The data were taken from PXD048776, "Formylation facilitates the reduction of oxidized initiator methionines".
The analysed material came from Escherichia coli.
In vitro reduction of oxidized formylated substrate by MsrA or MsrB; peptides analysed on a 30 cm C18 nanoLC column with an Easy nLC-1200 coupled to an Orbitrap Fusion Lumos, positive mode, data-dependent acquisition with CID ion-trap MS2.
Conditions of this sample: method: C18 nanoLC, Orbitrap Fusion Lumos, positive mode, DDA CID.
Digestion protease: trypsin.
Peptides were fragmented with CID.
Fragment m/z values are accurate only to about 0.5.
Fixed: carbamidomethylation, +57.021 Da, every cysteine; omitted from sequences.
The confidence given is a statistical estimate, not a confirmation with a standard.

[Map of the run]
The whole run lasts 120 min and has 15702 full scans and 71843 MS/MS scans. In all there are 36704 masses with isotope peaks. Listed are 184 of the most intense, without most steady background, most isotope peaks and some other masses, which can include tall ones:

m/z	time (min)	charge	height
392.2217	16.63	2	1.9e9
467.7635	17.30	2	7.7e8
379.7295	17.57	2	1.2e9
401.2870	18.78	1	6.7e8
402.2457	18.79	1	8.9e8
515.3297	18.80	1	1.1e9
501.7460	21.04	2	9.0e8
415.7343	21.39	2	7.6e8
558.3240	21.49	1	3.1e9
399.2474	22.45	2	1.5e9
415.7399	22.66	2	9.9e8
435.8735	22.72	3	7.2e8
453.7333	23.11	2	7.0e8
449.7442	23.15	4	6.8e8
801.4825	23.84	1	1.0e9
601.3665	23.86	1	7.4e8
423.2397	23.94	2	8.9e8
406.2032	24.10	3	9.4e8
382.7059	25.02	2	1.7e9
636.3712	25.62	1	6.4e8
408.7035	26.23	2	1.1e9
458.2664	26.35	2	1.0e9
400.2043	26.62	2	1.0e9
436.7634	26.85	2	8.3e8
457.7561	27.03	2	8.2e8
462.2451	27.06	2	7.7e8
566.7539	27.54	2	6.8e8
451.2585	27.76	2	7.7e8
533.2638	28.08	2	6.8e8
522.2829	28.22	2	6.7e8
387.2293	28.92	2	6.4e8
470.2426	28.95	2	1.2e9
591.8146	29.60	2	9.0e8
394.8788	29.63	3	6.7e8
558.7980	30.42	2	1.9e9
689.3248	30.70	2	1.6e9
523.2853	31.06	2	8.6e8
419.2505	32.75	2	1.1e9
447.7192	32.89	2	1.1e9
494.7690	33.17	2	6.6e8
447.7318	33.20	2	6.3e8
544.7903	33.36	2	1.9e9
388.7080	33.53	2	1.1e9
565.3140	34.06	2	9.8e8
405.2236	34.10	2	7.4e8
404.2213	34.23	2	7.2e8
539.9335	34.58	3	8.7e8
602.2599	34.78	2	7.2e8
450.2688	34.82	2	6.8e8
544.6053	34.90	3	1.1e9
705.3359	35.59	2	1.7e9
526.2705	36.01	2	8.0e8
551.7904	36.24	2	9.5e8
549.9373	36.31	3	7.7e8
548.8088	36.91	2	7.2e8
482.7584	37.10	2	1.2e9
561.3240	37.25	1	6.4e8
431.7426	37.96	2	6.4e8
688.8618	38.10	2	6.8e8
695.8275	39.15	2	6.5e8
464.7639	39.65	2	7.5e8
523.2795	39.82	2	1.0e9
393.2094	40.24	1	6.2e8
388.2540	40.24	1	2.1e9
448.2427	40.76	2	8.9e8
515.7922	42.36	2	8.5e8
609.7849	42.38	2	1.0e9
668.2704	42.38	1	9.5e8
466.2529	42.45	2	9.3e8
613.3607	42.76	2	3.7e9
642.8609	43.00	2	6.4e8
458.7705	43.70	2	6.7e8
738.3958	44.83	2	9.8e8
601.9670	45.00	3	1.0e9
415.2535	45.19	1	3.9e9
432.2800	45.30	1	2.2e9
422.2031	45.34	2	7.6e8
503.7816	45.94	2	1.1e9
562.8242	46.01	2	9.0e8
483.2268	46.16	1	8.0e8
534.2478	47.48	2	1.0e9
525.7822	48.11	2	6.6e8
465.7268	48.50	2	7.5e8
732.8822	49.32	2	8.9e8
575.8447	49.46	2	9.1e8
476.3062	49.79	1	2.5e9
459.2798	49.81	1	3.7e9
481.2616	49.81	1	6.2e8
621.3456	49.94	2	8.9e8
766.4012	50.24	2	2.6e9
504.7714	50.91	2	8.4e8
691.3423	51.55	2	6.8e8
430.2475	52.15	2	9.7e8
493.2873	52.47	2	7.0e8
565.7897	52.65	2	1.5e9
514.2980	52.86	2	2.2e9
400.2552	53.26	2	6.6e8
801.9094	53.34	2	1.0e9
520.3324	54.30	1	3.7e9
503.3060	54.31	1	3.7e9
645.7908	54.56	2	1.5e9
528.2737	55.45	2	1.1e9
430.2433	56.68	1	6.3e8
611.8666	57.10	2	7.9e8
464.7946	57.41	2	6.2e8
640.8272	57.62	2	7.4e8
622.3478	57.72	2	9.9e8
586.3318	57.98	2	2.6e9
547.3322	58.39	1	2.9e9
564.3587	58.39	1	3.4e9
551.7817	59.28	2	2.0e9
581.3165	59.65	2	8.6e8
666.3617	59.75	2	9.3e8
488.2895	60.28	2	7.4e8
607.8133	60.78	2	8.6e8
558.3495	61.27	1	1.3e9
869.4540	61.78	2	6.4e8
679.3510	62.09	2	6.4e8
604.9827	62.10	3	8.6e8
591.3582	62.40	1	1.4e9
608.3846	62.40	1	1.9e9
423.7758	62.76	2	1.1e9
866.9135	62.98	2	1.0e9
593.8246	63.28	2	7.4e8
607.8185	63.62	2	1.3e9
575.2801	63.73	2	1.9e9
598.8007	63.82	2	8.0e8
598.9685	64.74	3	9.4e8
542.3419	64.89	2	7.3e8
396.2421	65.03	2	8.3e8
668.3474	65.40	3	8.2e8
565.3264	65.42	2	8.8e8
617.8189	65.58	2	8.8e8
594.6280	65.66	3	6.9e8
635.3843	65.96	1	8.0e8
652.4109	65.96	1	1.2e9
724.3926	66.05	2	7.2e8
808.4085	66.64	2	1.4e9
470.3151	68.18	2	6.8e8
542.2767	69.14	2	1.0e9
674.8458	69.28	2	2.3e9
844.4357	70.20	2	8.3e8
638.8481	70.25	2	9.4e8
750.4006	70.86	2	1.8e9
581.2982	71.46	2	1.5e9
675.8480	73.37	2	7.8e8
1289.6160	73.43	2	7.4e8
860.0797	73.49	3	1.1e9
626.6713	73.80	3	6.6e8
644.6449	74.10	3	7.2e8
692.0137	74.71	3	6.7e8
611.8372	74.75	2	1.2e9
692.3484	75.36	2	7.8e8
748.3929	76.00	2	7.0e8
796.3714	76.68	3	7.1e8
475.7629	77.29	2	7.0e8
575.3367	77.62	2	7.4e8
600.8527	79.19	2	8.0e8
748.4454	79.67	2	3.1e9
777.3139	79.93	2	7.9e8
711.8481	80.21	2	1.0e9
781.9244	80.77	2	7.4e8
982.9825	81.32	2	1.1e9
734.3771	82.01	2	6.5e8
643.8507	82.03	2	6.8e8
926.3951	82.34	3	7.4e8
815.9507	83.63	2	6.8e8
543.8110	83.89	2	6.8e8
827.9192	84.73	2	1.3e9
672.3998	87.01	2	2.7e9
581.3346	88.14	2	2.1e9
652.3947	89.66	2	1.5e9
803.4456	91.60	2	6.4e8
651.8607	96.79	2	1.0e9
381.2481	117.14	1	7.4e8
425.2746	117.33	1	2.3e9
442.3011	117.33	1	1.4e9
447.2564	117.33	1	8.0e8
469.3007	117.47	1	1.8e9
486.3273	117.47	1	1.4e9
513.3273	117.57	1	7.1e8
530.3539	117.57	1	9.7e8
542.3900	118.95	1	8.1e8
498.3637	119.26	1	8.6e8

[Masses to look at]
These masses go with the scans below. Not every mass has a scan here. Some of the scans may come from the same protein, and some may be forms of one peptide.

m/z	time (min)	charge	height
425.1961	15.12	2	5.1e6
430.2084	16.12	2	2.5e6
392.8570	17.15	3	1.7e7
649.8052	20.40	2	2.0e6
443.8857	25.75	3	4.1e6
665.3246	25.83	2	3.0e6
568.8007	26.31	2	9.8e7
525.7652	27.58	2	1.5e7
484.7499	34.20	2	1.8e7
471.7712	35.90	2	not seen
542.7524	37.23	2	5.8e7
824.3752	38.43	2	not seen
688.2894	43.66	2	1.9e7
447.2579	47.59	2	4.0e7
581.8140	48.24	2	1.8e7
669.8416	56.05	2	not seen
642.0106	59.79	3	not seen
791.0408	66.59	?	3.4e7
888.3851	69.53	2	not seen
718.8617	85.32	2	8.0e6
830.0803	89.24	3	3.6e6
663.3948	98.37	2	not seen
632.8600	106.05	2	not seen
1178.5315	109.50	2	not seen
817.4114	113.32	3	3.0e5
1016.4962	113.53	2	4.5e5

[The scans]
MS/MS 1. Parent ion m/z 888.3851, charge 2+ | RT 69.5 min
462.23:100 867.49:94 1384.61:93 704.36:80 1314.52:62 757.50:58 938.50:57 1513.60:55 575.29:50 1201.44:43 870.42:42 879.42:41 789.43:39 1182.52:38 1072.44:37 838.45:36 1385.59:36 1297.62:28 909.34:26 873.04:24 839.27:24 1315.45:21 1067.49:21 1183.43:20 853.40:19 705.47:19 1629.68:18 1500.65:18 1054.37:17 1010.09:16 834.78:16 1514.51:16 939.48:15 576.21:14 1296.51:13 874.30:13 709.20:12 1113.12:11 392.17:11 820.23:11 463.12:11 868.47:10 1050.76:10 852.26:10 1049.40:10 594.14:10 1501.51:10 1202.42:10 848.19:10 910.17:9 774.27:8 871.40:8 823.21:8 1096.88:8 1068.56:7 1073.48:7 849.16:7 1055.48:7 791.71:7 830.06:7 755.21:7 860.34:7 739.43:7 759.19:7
Peak assignments:
| m/z | ion |
|---|---|
| 462.23 | y3 +WEK |
| 575.29 | y4 +I |
| 704.36 | y5 +E |
| 867.49 | y6 +Y |
| 938.50 | y7 +A |
| 1067.49 | y8 +E |
| 1182.52 | y9 +D |
| 1297.62 | y10 +D |
| 1384.61 | y11 +S |
| 1513.60 | y12 +E |
| 757.50 | y12^2+ |
| 392.17 | b3 +VYE |
| 594.14 | b5 +SD |
| 709.20 | b6 +D |
| 838.45 | b7 +E |
| 909.34 | b8 +A |
| 1072.44 | b9 +Y |
| 1201.44 | b10 +E |
| 1314.52 | b11 +I |
| 1500.65 | b12 +W |
| 1629.68 | b13 +E |
| 1049.40 | y8-18 |
| 830.06 | y13-18^2+ |
| 820.23 | b7-18 |
| 1054.37 | b9-18 |
| 1296.51 | b11-18 |
| 879.42 | prec-18^2+ |
| 463.12 | y3 iso1 |
| 705.47 | y5 iso1 |
| 839.27 | b7 iso1 |
| 868.47 | y6 iso1 |
| 910.17 | b8 iso1 |
| 939.48 | y7 iso1 |
| 1055.48 | b9-18 iso1 |
| 1068.56 | y8 iso1 |
| 1073.48 | b9 iso1 |
| 1202.42 | b10 iso1 |
| 1315.45 | b11 iso1 |
| 1385.59 | y11 iso1 |
| 1501.51 | b12 iso1 |
| 1514.51 | y12 iso1 |
Best hit: VYESDDEAYEIWEK (prob. 0.99)
From: Alanine--tRNA ligase (alaS, P00957)

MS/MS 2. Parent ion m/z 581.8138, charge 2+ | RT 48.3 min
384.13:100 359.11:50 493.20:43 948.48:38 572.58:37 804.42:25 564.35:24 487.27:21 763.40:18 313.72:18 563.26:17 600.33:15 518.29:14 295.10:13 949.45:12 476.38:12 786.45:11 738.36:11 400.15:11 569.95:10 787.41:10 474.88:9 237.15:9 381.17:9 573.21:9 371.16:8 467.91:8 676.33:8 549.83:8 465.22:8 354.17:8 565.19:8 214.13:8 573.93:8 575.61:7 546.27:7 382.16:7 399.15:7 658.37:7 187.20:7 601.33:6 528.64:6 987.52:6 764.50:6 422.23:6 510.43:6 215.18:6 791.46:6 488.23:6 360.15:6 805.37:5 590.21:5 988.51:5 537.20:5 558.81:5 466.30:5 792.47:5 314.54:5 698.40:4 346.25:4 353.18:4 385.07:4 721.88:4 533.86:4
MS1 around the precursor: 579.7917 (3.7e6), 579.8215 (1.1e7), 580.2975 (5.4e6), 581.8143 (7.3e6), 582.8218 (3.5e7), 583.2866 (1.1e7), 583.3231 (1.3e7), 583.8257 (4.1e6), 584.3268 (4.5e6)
Peak assignments:
| m/z | ion |
|---|---|
| 359.11 | y3 +PSR |
| 487.27 | y4 +Q |
| 600.33 | y5 +L |
| 763.40 | y6 +Y |
| 948.48 | y8 +GQ |
| 474.88 | y8^2+ |
| 400.15 | b4 |
| 563.26 | b5 +Y |
| 676.33 | b6 +L |
| 804.42 | b7 +Q |
| 988.51 | b9 +PS |
| 546.27 | b5-17 |
| 658.37 | b6-18 |
| 786.45 | b7-18 |
| 187.20 | a2 |
| 572.58 | prec-18^2+ |
| 360.15 | y3 iso1 |
| 488.23 | y4 iso1 |
| 601.33 | y5 iso1 |
| 764.50 | y6 iso1 |
| 805.37 | b7 iso1 |
| 949.45 | y8 iso1 |
Best hit: TLGQYLQPSR (prob. 0.99)
From: Lipoyl synthase (lipA, P60718)

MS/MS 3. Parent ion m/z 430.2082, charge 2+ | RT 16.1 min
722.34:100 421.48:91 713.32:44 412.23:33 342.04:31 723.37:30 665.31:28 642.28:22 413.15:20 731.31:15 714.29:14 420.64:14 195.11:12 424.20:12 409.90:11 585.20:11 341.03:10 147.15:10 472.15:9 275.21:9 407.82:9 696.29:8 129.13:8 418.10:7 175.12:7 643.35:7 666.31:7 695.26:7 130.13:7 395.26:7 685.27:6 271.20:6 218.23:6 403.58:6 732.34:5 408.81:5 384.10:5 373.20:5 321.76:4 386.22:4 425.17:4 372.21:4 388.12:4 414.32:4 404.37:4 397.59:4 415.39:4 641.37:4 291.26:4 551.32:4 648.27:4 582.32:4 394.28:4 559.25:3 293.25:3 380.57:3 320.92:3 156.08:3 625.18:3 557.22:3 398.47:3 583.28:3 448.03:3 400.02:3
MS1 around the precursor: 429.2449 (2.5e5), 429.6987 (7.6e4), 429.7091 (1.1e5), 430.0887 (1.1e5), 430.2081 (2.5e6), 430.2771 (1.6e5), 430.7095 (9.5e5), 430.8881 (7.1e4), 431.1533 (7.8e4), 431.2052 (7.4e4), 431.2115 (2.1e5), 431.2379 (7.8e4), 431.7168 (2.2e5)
Peak assignments:
| m/z | ion |
|---|---|
| 147.15 | y1 +K |
| 218.23 | y2 +A |
| 275.21 | y3 +G |
| 551.32 | y5 +M[+31.9898]L |
| 665.31 | y6 +N |
| 722.34 | y7 +G |
| 195.11 | b2 +HG |
| 472.15 | b4 +NM[+31.9898] |
| 585.20 | b5 +L |
| 642.28 | b6 +G |
| 713.32 | b7 +A |
| 129.13 | y1-18 |
| 648.27 | y6-17 |
| 625.18 | b6-17 |
| 695.26 | b7-18 |
| 696.29 | b7-17 |
| 557.22 | a5 |
| 685.27 | a7 |
| 421.48 | prec-18^2+ |
| 643.35 | b6 iso1 |
| 666.31 | y6 iso1 |
| 714.29 | b7 iso1 |
| 723.37 | y7 iso1 |
Best hit: HGNM[+31.9898]LGAK (prob. 0.90)
From: Alanine--tRNA ligase (alaS, P00957)

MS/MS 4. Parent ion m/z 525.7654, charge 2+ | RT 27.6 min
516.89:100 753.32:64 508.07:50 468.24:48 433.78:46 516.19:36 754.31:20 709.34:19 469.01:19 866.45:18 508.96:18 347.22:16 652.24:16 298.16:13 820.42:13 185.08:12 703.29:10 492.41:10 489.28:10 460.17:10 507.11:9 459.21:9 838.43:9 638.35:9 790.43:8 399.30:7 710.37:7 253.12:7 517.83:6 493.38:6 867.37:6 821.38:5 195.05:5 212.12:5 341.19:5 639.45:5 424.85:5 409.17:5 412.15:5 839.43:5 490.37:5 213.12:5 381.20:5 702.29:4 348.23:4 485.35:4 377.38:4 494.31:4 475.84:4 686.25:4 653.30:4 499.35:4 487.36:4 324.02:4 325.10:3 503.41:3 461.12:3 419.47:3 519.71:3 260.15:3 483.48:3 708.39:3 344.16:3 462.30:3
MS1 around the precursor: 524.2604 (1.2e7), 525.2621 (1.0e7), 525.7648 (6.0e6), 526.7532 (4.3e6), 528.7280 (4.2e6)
Peak assignments:
| m/z | ion |
|---|---|
| 409.17 | y3 +M[+15.9949]SR |
| 652.24 | y5 +QD |
| 753.32 | y6 +T |
| 866.45 | y7 +I |
| 433.78 | y7^2+ |
| 185.08 | b2 +AL |
| 298.16 | b3 +I |
| 399.30 | b4 +T |
| 507.11 | y4-17 |
| 381.20 | b4-18 |
| 499.35 | a5 |
| 516.89 | prec-18^2+ |
| 653.30 | y5 iso1 |
| 754.31 | y6 iso1 |
| 867.37 | y7 iso1 |
Best hit: ALITQDM[+15.9949]SR (prob. 0.99)
From: Putative acid--amine ligase YgiC (ygiC, P0ADT7)

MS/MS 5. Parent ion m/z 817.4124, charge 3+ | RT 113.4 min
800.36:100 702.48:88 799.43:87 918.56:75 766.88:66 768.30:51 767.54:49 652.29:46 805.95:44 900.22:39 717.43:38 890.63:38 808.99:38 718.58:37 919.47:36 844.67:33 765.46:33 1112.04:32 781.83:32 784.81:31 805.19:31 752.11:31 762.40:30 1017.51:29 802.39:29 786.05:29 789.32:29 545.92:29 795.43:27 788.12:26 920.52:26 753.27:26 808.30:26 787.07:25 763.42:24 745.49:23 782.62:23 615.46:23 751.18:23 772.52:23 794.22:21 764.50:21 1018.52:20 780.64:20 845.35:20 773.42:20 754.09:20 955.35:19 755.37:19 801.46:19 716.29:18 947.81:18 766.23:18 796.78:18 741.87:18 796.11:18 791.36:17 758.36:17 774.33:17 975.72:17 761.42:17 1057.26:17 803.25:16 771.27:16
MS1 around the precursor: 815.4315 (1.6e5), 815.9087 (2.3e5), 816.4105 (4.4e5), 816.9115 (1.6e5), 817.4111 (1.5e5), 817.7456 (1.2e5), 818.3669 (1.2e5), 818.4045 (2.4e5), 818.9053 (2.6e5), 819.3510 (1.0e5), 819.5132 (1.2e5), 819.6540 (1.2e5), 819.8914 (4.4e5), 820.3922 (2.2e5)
Peak assignments:
| m/z | ion |
|---|---|
| 652.29 | y5 |
| 765.46 | y6 +I |
| 717.43 | y12^2+ |
| 766.88 | y13^2+ +V |
| 1112.04 | y20^2+ |
| 762.40 | b7 |
| 1017.51 | b10 +GVV |
| 900.22 | b17^2+ |
| 1057.26 | b20^2+ +TNV |
| 918.56 | y16^2+ or b9 |
| 1018.52 | b10 iso1 |
Best hit: DIASDLFGVVNDNPDIITNVYR (prob. 0.90)
From: Pyridoxal phosphate phosphatase YigL (yigL, Q8X8L6)

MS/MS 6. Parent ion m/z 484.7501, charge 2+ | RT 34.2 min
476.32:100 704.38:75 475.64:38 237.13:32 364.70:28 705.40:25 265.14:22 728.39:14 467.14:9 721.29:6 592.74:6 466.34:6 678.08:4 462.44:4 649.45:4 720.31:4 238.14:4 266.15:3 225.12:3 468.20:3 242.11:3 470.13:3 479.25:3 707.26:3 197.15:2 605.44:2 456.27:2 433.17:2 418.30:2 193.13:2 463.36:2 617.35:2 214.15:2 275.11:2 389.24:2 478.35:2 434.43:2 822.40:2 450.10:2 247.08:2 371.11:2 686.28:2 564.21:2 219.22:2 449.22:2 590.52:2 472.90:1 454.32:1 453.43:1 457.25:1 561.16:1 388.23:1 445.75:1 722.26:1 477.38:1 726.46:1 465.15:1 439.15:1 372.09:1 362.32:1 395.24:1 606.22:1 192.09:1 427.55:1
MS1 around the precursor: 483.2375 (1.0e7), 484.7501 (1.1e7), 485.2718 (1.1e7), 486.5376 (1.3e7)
Peak assignments:
| m/z | ion |
|---|---|
| 704.38 | y6 |
| 265.14 | b2 +TY |
| 237.13 | a2 |
| 475.64 | prec-18^2+ |
| 705.40 | y6 iso1 |
Best hit: TYSEVLEK (prob. 0.95)
From: Uridylate kinase (pyrH, P0A7F1)

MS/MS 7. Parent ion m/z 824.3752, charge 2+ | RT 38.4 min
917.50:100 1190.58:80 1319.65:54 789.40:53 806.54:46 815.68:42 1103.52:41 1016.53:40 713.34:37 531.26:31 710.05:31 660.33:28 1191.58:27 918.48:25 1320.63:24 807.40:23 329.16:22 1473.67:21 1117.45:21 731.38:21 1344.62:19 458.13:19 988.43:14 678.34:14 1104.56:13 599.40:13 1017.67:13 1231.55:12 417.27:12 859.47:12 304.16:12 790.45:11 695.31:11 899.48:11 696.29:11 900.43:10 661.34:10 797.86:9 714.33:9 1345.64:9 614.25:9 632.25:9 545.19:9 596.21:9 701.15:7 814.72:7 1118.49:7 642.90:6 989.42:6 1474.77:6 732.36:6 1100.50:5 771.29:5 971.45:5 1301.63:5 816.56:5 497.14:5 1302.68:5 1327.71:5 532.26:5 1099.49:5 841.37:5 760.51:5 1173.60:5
Peak assignments:
| m/z | ion |
|---|---|
| 304.16 | y2 +ER |
| 417.27 | y3 +L |
| 531.26 | y4 +N |
| 660.33 | y5 +E |
| 789.40 | y6 +E |
| 917.50 | y7 +Q |
| 1016.53 | y8 +V |
| 1103.52 | y9 +S |
| 1190.58 | y10 +S |
| 1319.65 | y11 +E |
| 710.05 | y12^2+ +V |
| 329.16 | b3 +NDV |
| 458.13 | b4 +E |
| 545.19 | b5 +S |
| 632.25 | b6 +S |
| 731.38 | b7 +V |
| 859.47 | b8 +Q |
| 988.43 | b9 +E |
| 1117.45 | b10 +E |
| 1231.55 | b11 +N |
| 1344.62 | b12 +L |
| 1473.67 | b13 +E |
| 771.29 | y6-18 |
| 899.48 | y7-18 |
| 1173.60 | y10-17 |
| 1301.63 | y11-18 |
| 614.25 | b6-18 |
| 713.34 | b7-18 |
| 841.37 | b8-18 |
| 971.45 | b9-17 |
| 1099.49 | b10-18 |
| 1100.50 | b10-17 |
| 1327.71 | b12-17 |
| 815.68 | prec-18^2+ |
| 532.26 | y4 iso1 |
| 661.34 | y5 iso1 |
| 732.36 | b7 iso1 |
| 790.45 | y6 iso1 |
| 918.48 | y7 iso1 |
| 989.42 | b9 iso1 |
| 1017.67 | y8 iso1 |
| 1104.56 | y9 iso1 |
| 1118.49 | b10 iso1 |
| 1191.58 | y10 iso1 |
| 1320.63 | y11 iso1 |
| 1345.64 | b12 iso1 |
| 1474.77 | b13 iso1 |
Best hit: NDVESSVQEENLER (prob. 0.99)
From: Uncharacterized Na(+)/H(+) exchanger YjcE (yjcE, P32703)

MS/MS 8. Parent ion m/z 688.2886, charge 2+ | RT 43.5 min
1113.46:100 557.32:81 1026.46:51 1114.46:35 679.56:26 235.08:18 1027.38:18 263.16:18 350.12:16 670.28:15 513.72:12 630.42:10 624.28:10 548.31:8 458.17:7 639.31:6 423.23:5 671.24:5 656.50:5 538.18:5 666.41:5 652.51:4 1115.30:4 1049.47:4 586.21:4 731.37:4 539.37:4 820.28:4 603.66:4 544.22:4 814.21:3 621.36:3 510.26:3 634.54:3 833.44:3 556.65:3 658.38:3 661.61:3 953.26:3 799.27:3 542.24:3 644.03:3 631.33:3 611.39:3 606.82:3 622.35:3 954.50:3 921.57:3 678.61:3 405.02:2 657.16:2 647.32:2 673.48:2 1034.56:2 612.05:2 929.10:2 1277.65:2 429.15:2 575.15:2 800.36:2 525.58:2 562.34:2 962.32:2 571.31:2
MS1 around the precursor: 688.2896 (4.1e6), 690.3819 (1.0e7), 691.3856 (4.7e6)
Peak assignments:
| m/z | ion |
|---|---|
| 423.23 | y3 +EM[+15.9949]K |
| 538.18 | y4 +D |
| 1026.46 | y8 |
| 513.72 | y8^2+ |
| 1113.46 | y9 +S |
| 557.32 | y9^2+ |
| 606.82 | y10^2+ +V |
| 263.16 | b2 +YV |
| 350.12 | b3 +S |
| 562.34 | b5 +PD |
| 953.26 | b8 +EFD |
| 429.15 | b4-18 |
| 544.22 | b5-18 |
| 820.28 | b7-18 |
| 235.08 | a2 |
| 679.56 | prec-18^2+ |
| 1027.38 | y8 iso1 |
| 1114.46 | y9 iso1 |
Best hit: YVSPDEFDEM[+15.9949]K (prob. 0.99)
From: Lipoyl synthase (lipA, P60718)

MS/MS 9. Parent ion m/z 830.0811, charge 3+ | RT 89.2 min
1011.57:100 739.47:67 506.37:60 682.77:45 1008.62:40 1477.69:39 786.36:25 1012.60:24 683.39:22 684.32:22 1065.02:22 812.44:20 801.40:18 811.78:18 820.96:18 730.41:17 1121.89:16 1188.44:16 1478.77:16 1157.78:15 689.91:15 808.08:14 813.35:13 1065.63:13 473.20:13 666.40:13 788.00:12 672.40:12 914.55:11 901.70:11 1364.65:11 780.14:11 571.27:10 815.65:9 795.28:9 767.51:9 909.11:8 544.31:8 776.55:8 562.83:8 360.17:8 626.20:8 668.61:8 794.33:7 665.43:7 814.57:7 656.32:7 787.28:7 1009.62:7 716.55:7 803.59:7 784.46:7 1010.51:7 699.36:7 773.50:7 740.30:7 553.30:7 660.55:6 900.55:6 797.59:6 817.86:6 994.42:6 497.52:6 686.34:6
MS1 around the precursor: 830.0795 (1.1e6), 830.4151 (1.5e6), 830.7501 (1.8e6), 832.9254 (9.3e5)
Peak assignments:
| m/z | ion |
|---|---|
| 360.17 | y3 +NAR |
| 473.20 | y4 +I |
| 544.31 | y5 +A |
| 672.40 | y6 +Q |
| 801.40 | y7 +E |
| 914.55 | y8 +L |
| 1011.57 | y9 +P |
| 506.37 | y9^2+ |
| 562.83 | y10^2+ +L |
| 665.43 | y17^3+ |
| 994.42 | b8 |
| 626.20 | b10^2+ +EQ |
| 1364.65 | b11 +L |
| 682.77 | b11^2+ |
| 1477.69 | b12 +L |
| 739.47 | b12^2+ |
| 788.00 | b13^2+ +P |
| 909.11 | b15^2+ +LE |
| 1008.62 | b17^2+ +QA |
| 1065.02 | b18^2+ +I |
| 1157.78 | b20^2+ +NA |
| 784.46 | y7-17 |
| 730.41 | b12-18^2+ |
| 1121.89 | y19^2+ or b19^2+ |
| 1012.60 | y9 iso1 |
| 1478.77 | b12 iso1 |
Best hit: VFFTCDSHEQLLPLEQAINAR (prob. 0.99)
From: Pyridoxal phosphate phosphatase YigL (yigL, Q8X8L6)

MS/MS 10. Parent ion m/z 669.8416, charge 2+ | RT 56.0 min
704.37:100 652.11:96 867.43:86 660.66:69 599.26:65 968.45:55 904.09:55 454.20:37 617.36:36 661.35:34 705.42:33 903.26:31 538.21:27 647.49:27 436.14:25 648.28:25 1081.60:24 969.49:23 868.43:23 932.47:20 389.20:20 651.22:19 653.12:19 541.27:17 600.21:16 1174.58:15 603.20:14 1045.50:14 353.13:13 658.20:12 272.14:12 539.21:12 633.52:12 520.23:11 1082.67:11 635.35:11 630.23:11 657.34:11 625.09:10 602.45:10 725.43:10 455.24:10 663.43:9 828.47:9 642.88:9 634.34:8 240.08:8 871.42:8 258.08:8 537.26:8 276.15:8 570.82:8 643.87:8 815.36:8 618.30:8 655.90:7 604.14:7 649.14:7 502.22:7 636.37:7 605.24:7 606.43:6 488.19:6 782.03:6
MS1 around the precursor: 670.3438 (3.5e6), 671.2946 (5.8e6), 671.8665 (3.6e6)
Peak assignments:
| m/z | ion |
|---|---|
| 276.15 | y2 +EK |
| 389.20 | y3 +L |
| 488.19 | y4 +V |
| 617.36 | y5 +E |
| 704.37 | y6 +S |
| 867.43 | y7 +Y |
| 968.45 | y8 +T |
| 1081.60 | y9 +L |
| 541.27 | y9^2+ |
| 258.08 | b2 +EQ |
| 635.35 | b5 +LTY |
| 240.08 | b2-18 |
| 353.13 | b3-18 |
| 454.20 | b4-18 |
| 932.47 | b8-18 |
| 1045.50 | b9-18 |
| 1174.58 | b10-18 |
| 660.66 | prec-18^2+ |
| 705.42 | y6 iso1 |
| 868.43 | y7 iso1 |
| 969.49 | y8 iso1 |
| 1082.67 | y9 iso1 |
Best hit: EQLTYSEVLEK (prob. 0.99)
From: Uridylate kinase (pyrH, P0A7F1)

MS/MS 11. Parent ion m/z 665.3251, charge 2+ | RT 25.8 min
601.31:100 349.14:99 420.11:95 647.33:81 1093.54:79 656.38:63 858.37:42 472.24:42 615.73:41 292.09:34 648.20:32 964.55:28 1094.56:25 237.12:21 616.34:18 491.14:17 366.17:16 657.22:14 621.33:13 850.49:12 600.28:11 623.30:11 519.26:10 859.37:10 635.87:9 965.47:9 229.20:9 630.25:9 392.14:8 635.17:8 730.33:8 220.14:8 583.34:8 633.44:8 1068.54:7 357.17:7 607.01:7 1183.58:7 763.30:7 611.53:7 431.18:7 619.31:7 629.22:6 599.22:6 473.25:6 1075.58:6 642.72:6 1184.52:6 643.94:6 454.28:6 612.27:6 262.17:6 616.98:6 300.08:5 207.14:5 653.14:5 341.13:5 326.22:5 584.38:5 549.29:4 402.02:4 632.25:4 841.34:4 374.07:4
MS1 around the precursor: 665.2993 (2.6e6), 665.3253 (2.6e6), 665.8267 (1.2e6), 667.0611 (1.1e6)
Peak assignments:
| m/z | ion |
|---|---|
| 262.17 | y2 +DK |
| 472.24 | y4 +PL |
| 600.28 | y5 +Q |
| 763.30 | y6 +Y |
| 850.49 | y7 +S |
| 964.55 | y8 +N |
| 1093.54 | y9 +E |
| 615.73 | y10^2+ +H |
| 237.12 | b2 +VH |
| 366.17 | b3 +E |
| 730.33 | b6 +NSY |
| 858.37 | b7 +Q |
| 1068.54 | b9 +PL |
| 1183.58 | b10 +D |
| 357.17 | y3-18 |
| 454.28 | y4-18 |
| 583.34 | y5-17 |
| 1075.58 | y9-18 |
| 220.14 | b2-17 |
| 549.29 | b5-18 |
| 841.34 | b7-17 |
| 656.38 | prec-18^2+ |
| 473.25 | y4 iso1 |
| 859.37 | b7 iso1 |
| 965.47 | y8 iso1 |
| 1094.56 | y9 iso1 |
| 1184.52 | b10 iso1 |
Best hit: VHENSYQPLDK (prob. 0.99)
From: Oxygen-insensitive NADPH nitroreductase (nfsA, P17117)

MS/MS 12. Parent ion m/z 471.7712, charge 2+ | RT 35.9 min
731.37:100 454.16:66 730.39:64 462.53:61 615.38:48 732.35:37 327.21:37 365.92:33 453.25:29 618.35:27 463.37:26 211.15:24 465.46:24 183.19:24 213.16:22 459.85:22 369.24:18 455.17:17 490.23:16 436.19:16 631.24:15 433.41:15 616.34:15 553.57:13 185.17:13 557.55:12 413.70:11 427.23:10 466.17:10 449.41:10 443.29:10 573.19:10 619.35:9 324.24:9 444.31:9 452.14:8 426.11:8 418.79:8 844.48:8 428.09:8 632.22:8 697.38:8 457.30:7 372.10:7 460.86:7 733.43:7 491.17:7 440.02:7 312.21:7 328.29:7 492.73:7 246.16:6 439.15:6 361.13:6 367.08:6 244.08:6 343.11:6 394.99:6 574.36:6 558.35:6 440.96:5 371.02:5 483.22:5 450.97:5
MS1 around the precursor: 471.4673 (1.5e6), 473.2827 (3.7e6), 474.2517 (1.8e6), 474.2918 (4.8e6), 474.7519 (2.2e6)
Peak assignments:
| m/z | ion |
|---|---|
| 246.16 | y2 +AR |
| 361.13 | y3 +D |
| 631.24 | y6 +GNV |
| 730.39 | y7 +V |
| 365.92 | y7^2+ |
| 213.16 | b2 +LV |
| 312.21 | b3 +V |
| 369.24 | b4 +G |
| 483.22 | b5 +N |
| 697.38 | b7 +VD |
| 343.11 | y3-18 |
| 466.17 | b5-17 |
| 185.17 | a2 |
| 462.53 | prec-18^2+ |
| 632.22 | y6 iso1 |
Best hit: LVVGNVDAR (prob. 0.99)
From: Protein YhjJ (yhjJ, P37648)

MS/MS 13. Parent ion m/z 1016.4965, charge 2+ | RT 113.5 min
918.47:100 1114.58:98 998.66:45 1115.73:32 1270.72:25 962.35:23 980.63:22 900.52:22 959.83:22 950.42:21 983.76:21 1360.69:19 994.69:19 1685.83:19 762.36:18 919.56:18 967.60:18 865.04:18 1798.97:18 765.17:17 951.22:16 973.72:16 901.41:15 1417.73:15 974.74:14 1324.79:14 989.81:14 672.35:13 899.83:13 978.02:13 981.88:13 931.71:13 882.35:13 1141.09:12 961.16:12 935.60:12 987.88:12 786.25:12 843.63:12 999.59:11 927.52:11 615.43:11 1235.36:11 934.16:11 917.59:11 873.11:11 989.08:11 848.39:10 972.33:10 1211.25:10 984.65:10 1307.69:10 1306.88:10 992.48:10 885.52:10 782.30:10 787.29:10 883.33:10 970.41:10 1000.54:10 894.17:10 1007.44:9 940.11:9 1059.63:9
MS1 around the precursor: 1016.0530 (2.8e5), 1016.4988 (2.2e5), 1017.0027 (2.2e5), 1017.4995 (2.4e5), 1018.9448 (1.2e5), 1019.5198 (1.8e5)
Peak assignments:
| m/z | ion |
|---|---|
| 672.35 | y6 |
| 901.41 | y8 +DN |
| 1114.58 | y10 +VN |
| 1270.72 | y12 +GV |
| 1417.73 | y13 +F |
| 615.43 | b6 |
| 762.36 | b7 +F |
| 918.47 | b9 +GV |
| 1360.69 | b13 |
| 1685.83 | b16 +PDI |
| 1798.97 | b17 +I |
| 900.52 | b9-18 |
| 1007.44 | prec-18^2+ |
| 919.56 | b9 iso1 |
| 1115.73 | y10 iso1 |
Best hit: DIASDLFGVVNDNPDIITN (prob. 0.90)
From: Pyridoxal phosphate phosphatase YigL (yigL, Q8X8L6)

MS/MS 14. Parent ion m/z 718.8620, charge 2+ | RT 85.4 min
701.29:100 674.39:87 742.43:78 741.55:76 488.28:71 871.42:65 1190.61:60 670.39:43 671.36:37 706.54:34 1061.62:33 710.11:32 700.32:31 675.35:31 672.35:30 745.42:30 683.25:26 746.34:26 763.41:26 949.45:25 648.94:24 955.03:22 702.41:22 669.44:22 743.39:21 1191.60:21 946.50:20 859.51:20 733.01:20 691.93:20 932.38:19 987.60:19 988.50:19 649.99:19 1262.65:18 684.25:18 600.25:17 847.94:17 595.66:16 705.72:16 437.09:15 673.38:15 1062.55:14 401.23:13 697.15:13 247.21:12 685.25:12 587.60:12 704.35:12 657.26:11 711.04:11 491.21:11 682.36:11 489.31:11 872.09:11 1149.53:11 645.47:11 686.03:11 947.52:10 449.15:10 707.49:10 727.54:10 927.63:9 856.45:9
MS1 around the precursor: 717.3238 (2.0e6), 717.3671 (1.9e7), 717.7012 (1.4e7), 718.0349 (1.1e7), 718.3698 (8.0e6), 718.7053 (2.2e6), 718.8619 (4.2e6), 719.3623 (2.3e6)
Peak assignments:
| m/z | ion |
|---|---|
| 401.23 | y3 +LLR |
| 488.28 | y4 +S |
| 674.39 | y5 +W |
| 745.42 | y6 +A |
| 859.51 | y7 +N |
| 946.50 | y8 +S |
| 1061.62 | y9 +D |
| 1190.61 | y10 +E |
| 669.44 | y11^2+ +F |
| 247.21 | b2 +VF |
| 491.21 | b4 +ED |
| 763.41 | b7 +SNA |
| 949.45 | b8 +W |
| 1149.53 | b10 +SL |
| 1262.65 | b11 +L |
| 932.38 | b8-17 |
| 710.11 | prec-18^2+ |
| 489.31 | y4 iso1 |
| 675.35 | y5 iso1 |
| 947.52 | y8 iso1 |
| 1062.55 | y9 iso1 |
| 1191.60 | y10 iso1 |
Best hit: VFEDSNAWSLLR (prob. 0.99)
From: Glycogen synthase (glgA, P0A6V0)

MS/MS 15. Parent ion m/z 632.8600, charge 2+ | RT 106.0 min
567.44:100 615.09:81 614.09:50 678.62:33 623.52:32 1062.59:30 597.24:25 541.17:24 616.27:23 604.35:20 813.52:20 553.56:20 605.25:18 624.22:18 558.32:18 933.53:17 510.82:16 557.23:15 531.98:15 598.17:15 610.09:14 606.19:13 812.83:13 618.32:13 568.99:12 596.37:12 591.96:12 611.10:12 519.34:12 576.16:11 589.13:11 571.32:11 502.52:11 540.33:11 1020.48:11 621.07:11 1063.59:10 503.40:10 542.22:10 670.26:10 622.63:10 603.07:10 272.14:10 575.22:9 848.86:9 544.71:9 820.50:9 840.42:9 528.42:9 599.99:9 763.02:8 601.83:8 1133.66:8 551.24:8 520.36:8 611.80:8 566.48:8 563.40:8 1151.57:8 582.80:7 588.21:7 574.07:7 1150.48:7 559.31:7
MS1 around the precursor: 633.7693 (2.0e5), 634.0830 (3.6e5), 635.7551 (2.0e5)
Peak assignments:
| m/z | ion |
|---|---|
| 558.32 | y5 |
| 1151.57 | y10 |
| 820.50 | b7 |
| 933.53 | b8 +L |
| 1062.59 | b9 +E |
| 1133.66 | b10 +A |
| 540.33 | y5-18 |
| 1020.48 | y9-18 |
| 567.44 | b10^2+ or y10-18^2+ |
| 623.52 | prec-18^2+ |
| 559.31 | y5 iso1 |
| 1063.59 | b9 iso1 |
Best hit: LLHDLDLLEAL (prob. 0.99)
From: Uncharacterized Na(+)/H(+) exchanger YjcE (yjcE, P32703)

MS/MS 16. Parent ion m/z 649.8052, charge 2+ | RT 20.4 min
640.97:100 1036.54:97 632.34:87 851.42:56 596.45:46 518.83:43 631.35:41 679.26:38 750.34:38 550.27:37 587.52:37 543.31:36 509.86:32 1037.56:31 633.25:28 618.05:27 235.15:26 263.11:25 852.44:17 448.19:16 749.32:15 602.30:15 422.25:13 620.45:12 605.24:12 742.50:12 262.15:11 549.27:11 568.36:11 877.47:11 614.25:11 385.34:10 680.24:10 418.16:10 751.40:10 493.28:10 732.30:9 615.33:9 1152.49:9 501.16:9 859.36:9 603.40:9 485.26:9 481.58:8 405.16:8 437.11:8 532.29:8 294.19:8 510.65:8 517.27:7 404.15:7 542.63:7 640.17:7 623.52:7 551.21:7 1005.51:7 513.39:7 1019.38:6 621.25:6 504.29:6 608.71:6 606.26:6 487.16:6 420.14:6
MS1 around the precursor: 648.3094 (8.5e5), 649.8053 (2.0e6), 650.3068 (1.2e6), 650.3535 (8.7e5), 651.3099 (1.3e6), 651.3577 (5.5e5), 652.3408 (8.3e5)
Peak assignments:
| m/z | ion |
|---|---|
| 294.19 | y2 +M[+15.9949]K |
| 422.25 | y3 +Q |
| 493.28 | y4 +A |
| 550.27 | y5 +G |
| 679.26 | y6 +E |
| 750.34 | y7 +A |
| 851.42 | y8 +T |
| 1036.54 | y10 +GQ |
| 518.83 | y10^2+ |
| 568.36 | y11^2+ +V |
| 263.11 | b2 +YV |
| 448.19 | b4 +GQ |
| 549.27 | b5 +T |
| 620.45 | b6 +A |
| 749.32 | b7 +E |
| 877.47 | b9 +GA |
| 1005.51 | b10 +Q |
| 1152.49 | b11 +M[+15.9949] |
| 404.15 | y3-18 |
| 405.16 | y3-17 |
| 1019.38 | y10-17 |
| 602.30 | b6-18 |
| 859.36 | b9-18 |
| 235.15 | a2 |
| 420.14 | a4 |
| 532.29 | b5-17 or y5-18 |
| 732.30 | b7-17 or y7-18 |
| 640.97 | prec-18^2+ |
| 551.21 | y5 iso1 |
| 680.24 | y6 iso1 |
| 751.40 | y7 iso1 |
| 852.44 | y8 iso1 |
| 1037.56 | y10 iso1 |
Best hit: YVGQTAEGAQM[+15.9949]K (prob. 0.99)
From: Chain length determinant protein (wzzB, P76372)

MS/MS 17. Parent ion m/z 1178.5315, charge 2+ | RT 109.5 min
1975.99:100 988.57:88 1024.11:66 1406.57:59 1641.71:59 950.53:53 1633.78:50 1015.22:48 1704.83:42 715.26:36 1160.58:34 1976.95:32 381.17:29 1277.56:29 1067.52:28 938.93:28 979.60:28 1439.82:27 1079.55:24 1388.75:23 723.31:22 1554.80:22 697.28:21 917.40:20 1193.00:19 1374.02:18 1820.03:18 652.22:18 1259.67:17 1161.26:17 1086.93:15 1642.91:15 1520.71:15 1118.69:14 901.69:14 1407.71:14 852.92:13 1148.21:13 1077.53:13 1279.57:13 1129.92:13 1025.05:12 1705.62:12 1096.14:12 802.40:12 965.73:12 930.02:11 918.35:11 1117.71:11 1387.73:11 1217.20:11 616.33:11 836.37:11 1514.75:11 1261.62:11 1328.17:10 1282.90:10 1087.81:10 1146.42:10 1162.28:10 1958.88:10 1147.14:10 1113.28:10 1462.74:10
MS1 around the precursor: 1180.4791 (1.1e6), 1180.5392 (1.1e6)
Peak assignments:
| m/z | ion |
|---|---|
| 381.17 | y4 |
| 652.22 | y7 +DGV |
| 723.31 | y8 +A |
| 836.37 | y9 +L |
| 950.53 | y10 +N |
| 1079.55 | y11 +E |
| 1279.57 | y13 +SL |
| 1439.82 | y14 +C |
| 1554.80 | y15 +D |
| 1641.71 | y16 +S |
| 616.33 | b7 |
| 715.26 | b8 +V |
| 802.40 | b9 +S |
| 917.40 | b10 +D |
| 1077.53 | b11 +C |
| 1277.56 | b13 +SL |
| 1406.57 | b14 +E |
| 1520.71 | b15 +N |
| 1633.78 | b16 +L |
| 1704.83 | b17 +A |
| 1820.03 | b18 +D |
| 1975.99 | b20 +GV |
| 1261.62 | y13-18 |
| 697.28 | b8-18 |
| 1146.42 | b12-18 |
| 1259.67 | b13-18 |
| 1388.75 | b14-18 |
| 1958.88 | b20-17 |
| 918.35 | b10 iso1 |
| 1407.71 | b14 iso1 |
| 1976.95 | b20 iso1 |
Best hit: TGGLADTVSDCSLENLADGVASGF (prob. 0.99)
From: Glycogen synthase (glgA, P0A6V0)

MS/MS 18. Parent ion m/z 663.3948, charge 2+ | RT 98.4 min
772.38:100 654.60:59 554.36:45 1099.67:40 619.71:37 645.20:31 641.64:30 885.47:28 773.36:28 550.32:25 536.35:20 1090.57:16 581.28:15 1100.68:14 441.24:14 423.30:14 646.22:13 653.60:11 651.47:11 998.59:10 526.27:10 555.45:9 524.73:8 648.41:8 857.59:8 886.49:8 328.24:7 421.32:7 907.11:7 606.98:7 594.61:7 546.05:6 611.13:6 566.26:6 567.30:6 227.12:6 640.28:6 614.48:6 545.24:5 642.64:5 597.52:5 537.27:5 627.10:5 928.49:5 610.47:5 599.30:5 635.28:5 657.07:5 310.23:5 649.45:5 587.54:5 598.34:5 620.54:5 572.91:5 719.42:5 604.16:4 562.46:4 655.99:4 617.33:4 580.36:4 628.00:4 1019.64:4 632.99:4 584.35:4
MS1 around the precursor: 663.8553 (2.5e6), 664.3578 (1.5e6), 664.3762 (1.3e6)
Peak assignments:
| m/z | ion |
|---|---|
| 772.38 | y6 |
| 885.47 | y7 +L |
| 998.59 | y8 +L |
| 1099.67 | y9 +T |
| 550.32 | y9^2+ |
| 606.98 | y10^2+ +I |
| 227.12 | b2 +LI |
| 328.24 | b3 +T |
| 441.24 | b4 +L |
| 554.36 | b5 +L |
| 651.47 | b6 +P |
| 310.23 | b3-18 |
| 423.30 | b4-18 |
| 536.35 | b5-18 |
| 654.60 | prec-18^2+ |
| 537.27 | b5-18 iso1 |
| 555.45 | b5 iso1 |
| 773.36 | y6 iso1 |
| 886.49 | y7 iso1 |
| 1100.68 | y9 iso1 |
Best hit: LITLLPNWIDK (prob. 0.99)
From: Uncharacterized protein YffS (yffS, P76550)

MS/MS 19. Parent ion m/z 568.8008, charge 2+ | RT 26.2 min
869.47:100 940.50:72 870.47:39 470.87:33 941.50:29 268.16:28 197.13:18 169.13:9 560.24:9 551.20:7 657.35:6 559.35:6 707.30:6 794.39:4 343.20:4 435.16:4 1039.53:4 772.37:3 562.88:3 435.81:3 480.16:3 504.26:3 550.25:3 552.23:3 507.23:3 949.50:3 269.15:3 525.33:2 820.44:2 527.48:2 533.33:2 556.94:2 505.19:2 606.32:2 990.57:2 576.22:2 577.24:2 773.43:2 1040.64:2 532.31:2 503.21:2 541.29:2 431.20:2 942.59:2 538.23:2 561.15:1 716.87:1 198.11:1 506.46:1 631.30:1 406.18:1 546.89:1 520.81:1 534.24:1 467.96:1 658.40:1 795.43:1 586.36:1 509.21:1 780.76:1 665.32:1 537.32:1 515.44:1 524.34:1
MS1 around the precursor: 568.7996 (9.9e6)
Peak assignments:
| m/z | ion |
|---|---|
| 343.20 | y3 +PVK |
| 657.35 | y6 +ANE |
| 772.37 | y7 +D |
| 869.47 | y8 +P |
| 435.16 | y8^2+ |
| 940.50 | y9 +A |
| 470.87 | y9^2+ |
| 1039.53 | y10 +V |
| 197.13 | b2 +PV |
| 268.16 | b3 +A |
| 480.16 | b5 +PD |
| 551.20 | b6 +A |
| 794.39 | b8 +NE |
| 990.57 | b10 +PV |
| 533.33 | b6-18 |
| 169.13 | a2 |
| 552.23 | b6 iso1 |
| 658.40 | y6 iso1 |
| 773.43 | y7 iso1 |
| 795.43 | b8 iso1 |
| 870.47 | y8 iso1 |
| 941.50 | y9 iso1 |
| 1040.64 | y10 iso1 |
Best hit: PVAPDANEPVK (prob. 0.99)
From: Lipoyl synthase (lipA, P60718)

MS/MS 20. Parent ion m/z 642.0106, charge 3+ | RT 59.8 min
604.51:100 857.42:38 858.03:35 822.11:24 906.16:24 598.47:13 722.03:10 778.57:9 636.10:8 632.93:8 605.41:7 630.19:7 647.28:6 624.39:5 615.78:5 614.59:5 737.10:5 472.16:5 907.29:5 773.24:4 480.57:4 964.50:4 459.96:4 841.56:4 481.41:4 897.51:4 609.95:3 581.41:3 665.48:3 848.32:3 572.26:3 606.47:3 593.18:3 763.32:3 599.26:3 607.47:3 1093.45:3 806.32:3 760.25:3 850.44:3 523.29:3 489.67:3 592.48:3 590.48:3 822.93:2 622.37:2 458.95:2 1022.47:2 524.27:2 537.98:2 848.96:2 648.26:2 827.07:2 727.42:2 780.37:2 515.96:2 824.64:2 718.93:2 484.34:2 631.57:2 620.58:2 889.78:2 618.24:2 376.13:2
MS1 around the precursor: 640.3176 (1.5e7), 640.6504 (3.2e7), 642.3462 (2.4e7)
Relative to scan 11, the neutral mass is about 594.37 Da heavier. Recurring here: that scan's y6, y7, y8, y9 and y10^2+.
Peak assignments:
| m/z | ion |
|---|---|
| 763.32 | y6 |
| 850.44 | y7 +S |
| 964.50 | y8 +N |
| 1093.45 | y9 +E |
| 615.78 | y10^2+ +H |
| 665.48 | y11^2+ +V |
| 722.03 | y12^2+ +L |
| 778.57 | y13^2+ +I |
| 822.11 | y14^2+ +S |
| 857.42 | y15^2+ +A |
| 906.16 | y16^2+ +P |
| 604.51 | y16^3+ |
| 581.41 | b11^2+ |
| 598.47 | y16-18^3+ |
| 636.10 | prec-18^3+ |
Best hit: LPASILVHENSYQPLDK (prob. 0.99)
From: Oxygen-insensitive NADPH nitroreductase (nfsA, P17117)

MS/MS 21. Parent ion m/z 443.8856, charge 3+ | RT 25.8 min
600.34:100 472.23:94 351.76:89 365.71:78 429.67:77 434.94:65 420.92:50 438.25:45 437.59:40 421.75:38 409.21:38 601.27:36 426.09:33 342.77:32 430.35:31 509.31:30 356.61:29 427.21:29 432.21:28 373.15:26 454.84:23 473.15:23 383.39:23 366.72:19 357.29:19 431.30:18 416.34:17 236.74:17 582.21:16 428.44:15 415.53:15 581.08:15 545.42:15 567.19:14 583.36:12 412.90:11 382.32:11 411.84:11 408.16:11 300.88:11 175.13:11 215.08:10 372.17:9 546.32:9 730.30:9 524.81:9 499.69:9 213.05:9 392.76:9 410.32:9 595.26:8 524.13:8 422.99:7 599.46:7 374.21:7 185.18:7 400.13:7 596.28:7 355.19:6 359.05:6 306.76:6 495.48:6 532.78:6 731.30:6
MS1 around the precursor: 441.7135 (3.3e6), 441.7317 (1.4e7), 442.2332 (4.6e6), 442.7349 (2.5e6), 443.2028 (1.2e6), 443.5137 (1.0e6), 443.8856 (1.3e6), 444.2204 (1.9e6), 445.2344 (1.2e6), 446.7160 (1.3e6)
Same neutral mass as scan 11, in a different charge state and at about the same time. The peaks in common include scan 11's b6, y4 and y5.
Peak assignments:
| m/z | ion |
|---|---|
| 472.23 | y4 |
| 600.34 | y5 +Q |
| 300.88 | y5^2+ |
| 382.32 | y6^2+ +Y |
| 426.09 | y7^2+ +S |
| 567.19 | b5 |
| 730.30 | b6 +Y |
| 365.71 | b6^2+ |
| 429.67 | b7^2+ +Q |
| 438.25 | prec-18^3+ |
| 473.15 | y4 iso1 |
| 601.27 | y5 iso1 |
Best hit: VHENSYQPLDK (prob. 0.98)
From: Oxygen-insensitive NADPH nitroreductase (nfsA, P17117)

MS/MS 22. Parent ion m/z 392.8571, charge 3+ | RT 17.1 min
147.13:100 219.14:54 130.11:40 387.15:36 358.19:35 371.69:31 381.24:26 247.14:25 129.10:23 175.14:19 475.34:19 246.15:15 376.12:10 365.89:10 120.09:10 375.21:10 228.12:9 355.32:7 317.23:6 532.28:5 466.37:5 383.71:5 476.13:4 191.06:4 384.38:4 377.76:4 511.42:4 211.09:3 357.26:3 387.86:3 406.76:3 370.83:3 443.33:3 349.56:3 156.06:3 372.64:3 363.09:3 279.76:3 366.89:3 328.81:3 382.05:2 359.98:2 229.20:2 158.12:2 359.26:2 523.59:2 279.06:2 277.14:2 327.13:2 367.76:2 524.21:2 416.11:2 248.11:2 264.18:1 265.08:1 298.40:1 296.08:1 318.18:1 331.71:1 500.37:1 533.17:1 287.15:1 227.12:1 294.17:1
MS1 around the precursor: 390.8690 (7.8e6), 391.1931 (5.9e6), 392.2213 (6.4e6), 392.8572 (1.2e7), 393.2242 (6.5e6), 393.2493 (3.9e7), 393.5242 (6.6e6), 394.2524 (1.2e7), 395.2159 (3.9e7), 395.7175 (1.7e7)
Peak assignments:
| m/z | ion |
|---|---|
| 156.06 | y1 +H |
| 219.14 | y5^3+ |
| 406.76 | y7^2+ +SA |
| 475.34 | y8^2+ +H |
| 532.28 | y9^2+ +N |
| 228.12 | b2 +LN |
| 381.24 | b7^2+ |
| 387.15 | prec-18^3+ |
Best hit: LNHSATHLM[+15.9949]H (prob. 0.99)
From: Alanine--tRNA ligase (alaS, P00957)

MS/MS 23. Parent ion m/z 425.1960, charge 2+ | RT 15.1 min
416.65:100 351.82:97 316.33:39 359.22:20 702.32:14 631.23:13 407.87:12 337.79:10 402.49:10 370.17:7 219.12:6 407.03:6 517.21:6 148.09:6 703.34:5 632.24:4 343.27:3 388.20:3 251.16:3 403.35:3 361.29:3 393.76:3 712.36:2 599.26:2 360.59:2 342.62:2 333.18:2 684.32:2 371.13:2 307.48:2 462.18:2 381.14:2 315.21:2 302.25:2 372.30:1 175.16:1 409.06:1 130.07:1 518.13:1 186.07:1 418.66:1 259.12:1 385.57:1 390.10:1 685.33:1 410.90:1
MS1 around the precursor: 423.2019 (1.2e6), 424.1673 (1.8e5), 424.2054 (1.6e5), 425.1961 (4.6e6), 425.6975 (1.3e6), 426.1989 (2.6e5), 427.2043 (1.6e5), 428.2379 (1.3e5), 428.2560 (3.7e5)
Peak assignments:
| m/z | ion |
|---|---|
| 148.09 | y1 +E |
| 219.12 | y2 +A |
| 333.18 | y3 +N |
| 599.26 | y5 +HE |
| 712.36 | y6 +I |
| 251.16 | b2 +HI |
| 388.20 | b3 +H |
| 517.21 | b4 +E |
| 631.23 | b5 +N |
| 316.33 | b5^2+ |
| 702.32 | b6 +A |
| 351.82 | b6^2+ |
| 370.17 | b3-18 |
| 684.32 | b6-18 |
| 371.13 | b3-18 iso1 |
| 518.13 | b4 iso1 |
| 632.24 | b5 iso1 |
| 703.34 | b6 iso1 |
Best hit: HIHENAE (prob. 0.99)
From: Glutamate-pyruvate aminotransferase AlaC (alaC, P77434)

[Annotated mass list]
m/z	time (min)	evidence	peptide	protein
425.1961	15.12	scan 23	HIHENAE	alaC
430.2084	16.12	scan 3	HGNM[+31.9898]LGAK	alaS
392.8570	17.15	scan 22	LNHSATHLM[+15.9949]H	alaS
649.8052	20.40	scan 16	YVGQTAEGAQM[+15.9949]K	wzzB
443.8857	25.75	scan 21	VHENSYQPLDK	nfsA
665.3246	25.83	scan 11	VHENSYQPLDK	nfsA
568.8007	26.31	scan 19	PVAPDANEPVK	lipA
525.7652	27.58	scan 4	ALITQDM[+15.9949]SR	ygiC
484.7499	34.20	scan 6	TYSEVLEK	pyrH
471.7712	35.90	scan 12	LVVGNVDAR	yhjJ
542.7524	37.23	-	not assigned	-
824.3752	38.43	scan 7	NDVESSVQEENLER	yjcE
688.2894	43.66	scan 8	YVSPDEFDEM[+15.9949]K	lipA
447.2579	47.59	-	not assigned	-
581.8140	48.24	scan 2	TLGQYLQPSR	lipA
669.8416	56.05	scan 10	EQLTYSEVLEK	pyrH
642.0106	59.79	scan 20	LPASILVHENSYQPLDK	nfsA
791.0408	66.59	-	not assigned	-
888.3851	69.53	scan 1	VYESDDEAYEIWEK	alaS
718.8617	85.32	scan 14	VFEDSNAWSLLR	glgA
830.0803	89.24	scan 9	VFFTCDSHEQLLPLEQAINAR	yigL
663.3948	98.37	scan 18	LITLLPNWIDK	yffS
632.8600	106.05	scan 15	LLHDLDLLEAL	yjcE
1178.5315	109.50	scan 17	TGGLADTVSDCSLENLADGVASGF	glgA
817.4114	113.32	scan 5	DIASDLFGVVNDNPDIITNVYR	yigL
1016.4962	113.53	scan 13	DIASDLFGVVNDNPDIITN	yigL

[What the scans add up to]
- Scans 1, 3 and 22: 3 peptides of Alanine--tRNA ligase (alaS, P00957). These scans cover residues 132-145, 320-327 and 562-571 of its 876 residues.
- Scans 2, 8 and 19: 3 peptides of Lipoyl synthase (lipA, P60718). These scans cover residues 108-118, 261-270 and 278-288 of its 321 residues.
- Scans 5, 9 and 13: 3 peptides of Pyridoxal phosphate phosphatase YigL (yigL, Q8X8L6). These scans cover residues 86-107 and 147-167 of its 266 residues.
- Scans 6 and 10: 2 peptides of Uridylate kinase (pyrH, P0A7F1). These scans cover residues 185-195 of its 241 residues.
- Scans 7 and 15: 2 peptides of Uncharacterized Na(+)/H(+) exchanger YjcE (yjcE, P32703). These scans cover residues 489-502 and 533-543 of its 549 residues.
- Scans 11, 20 and 21: 2 peptides of Oxygen-insensitive NADPH nitroreductase (nfsA, P17117). These scans cover residues 170-186 of its 240 residues.
- Scans 14 and 17: 2 peptides of Glycogen synthase (glgA, P0A6V0). These scans cover residues 398-433 of its 477 residues.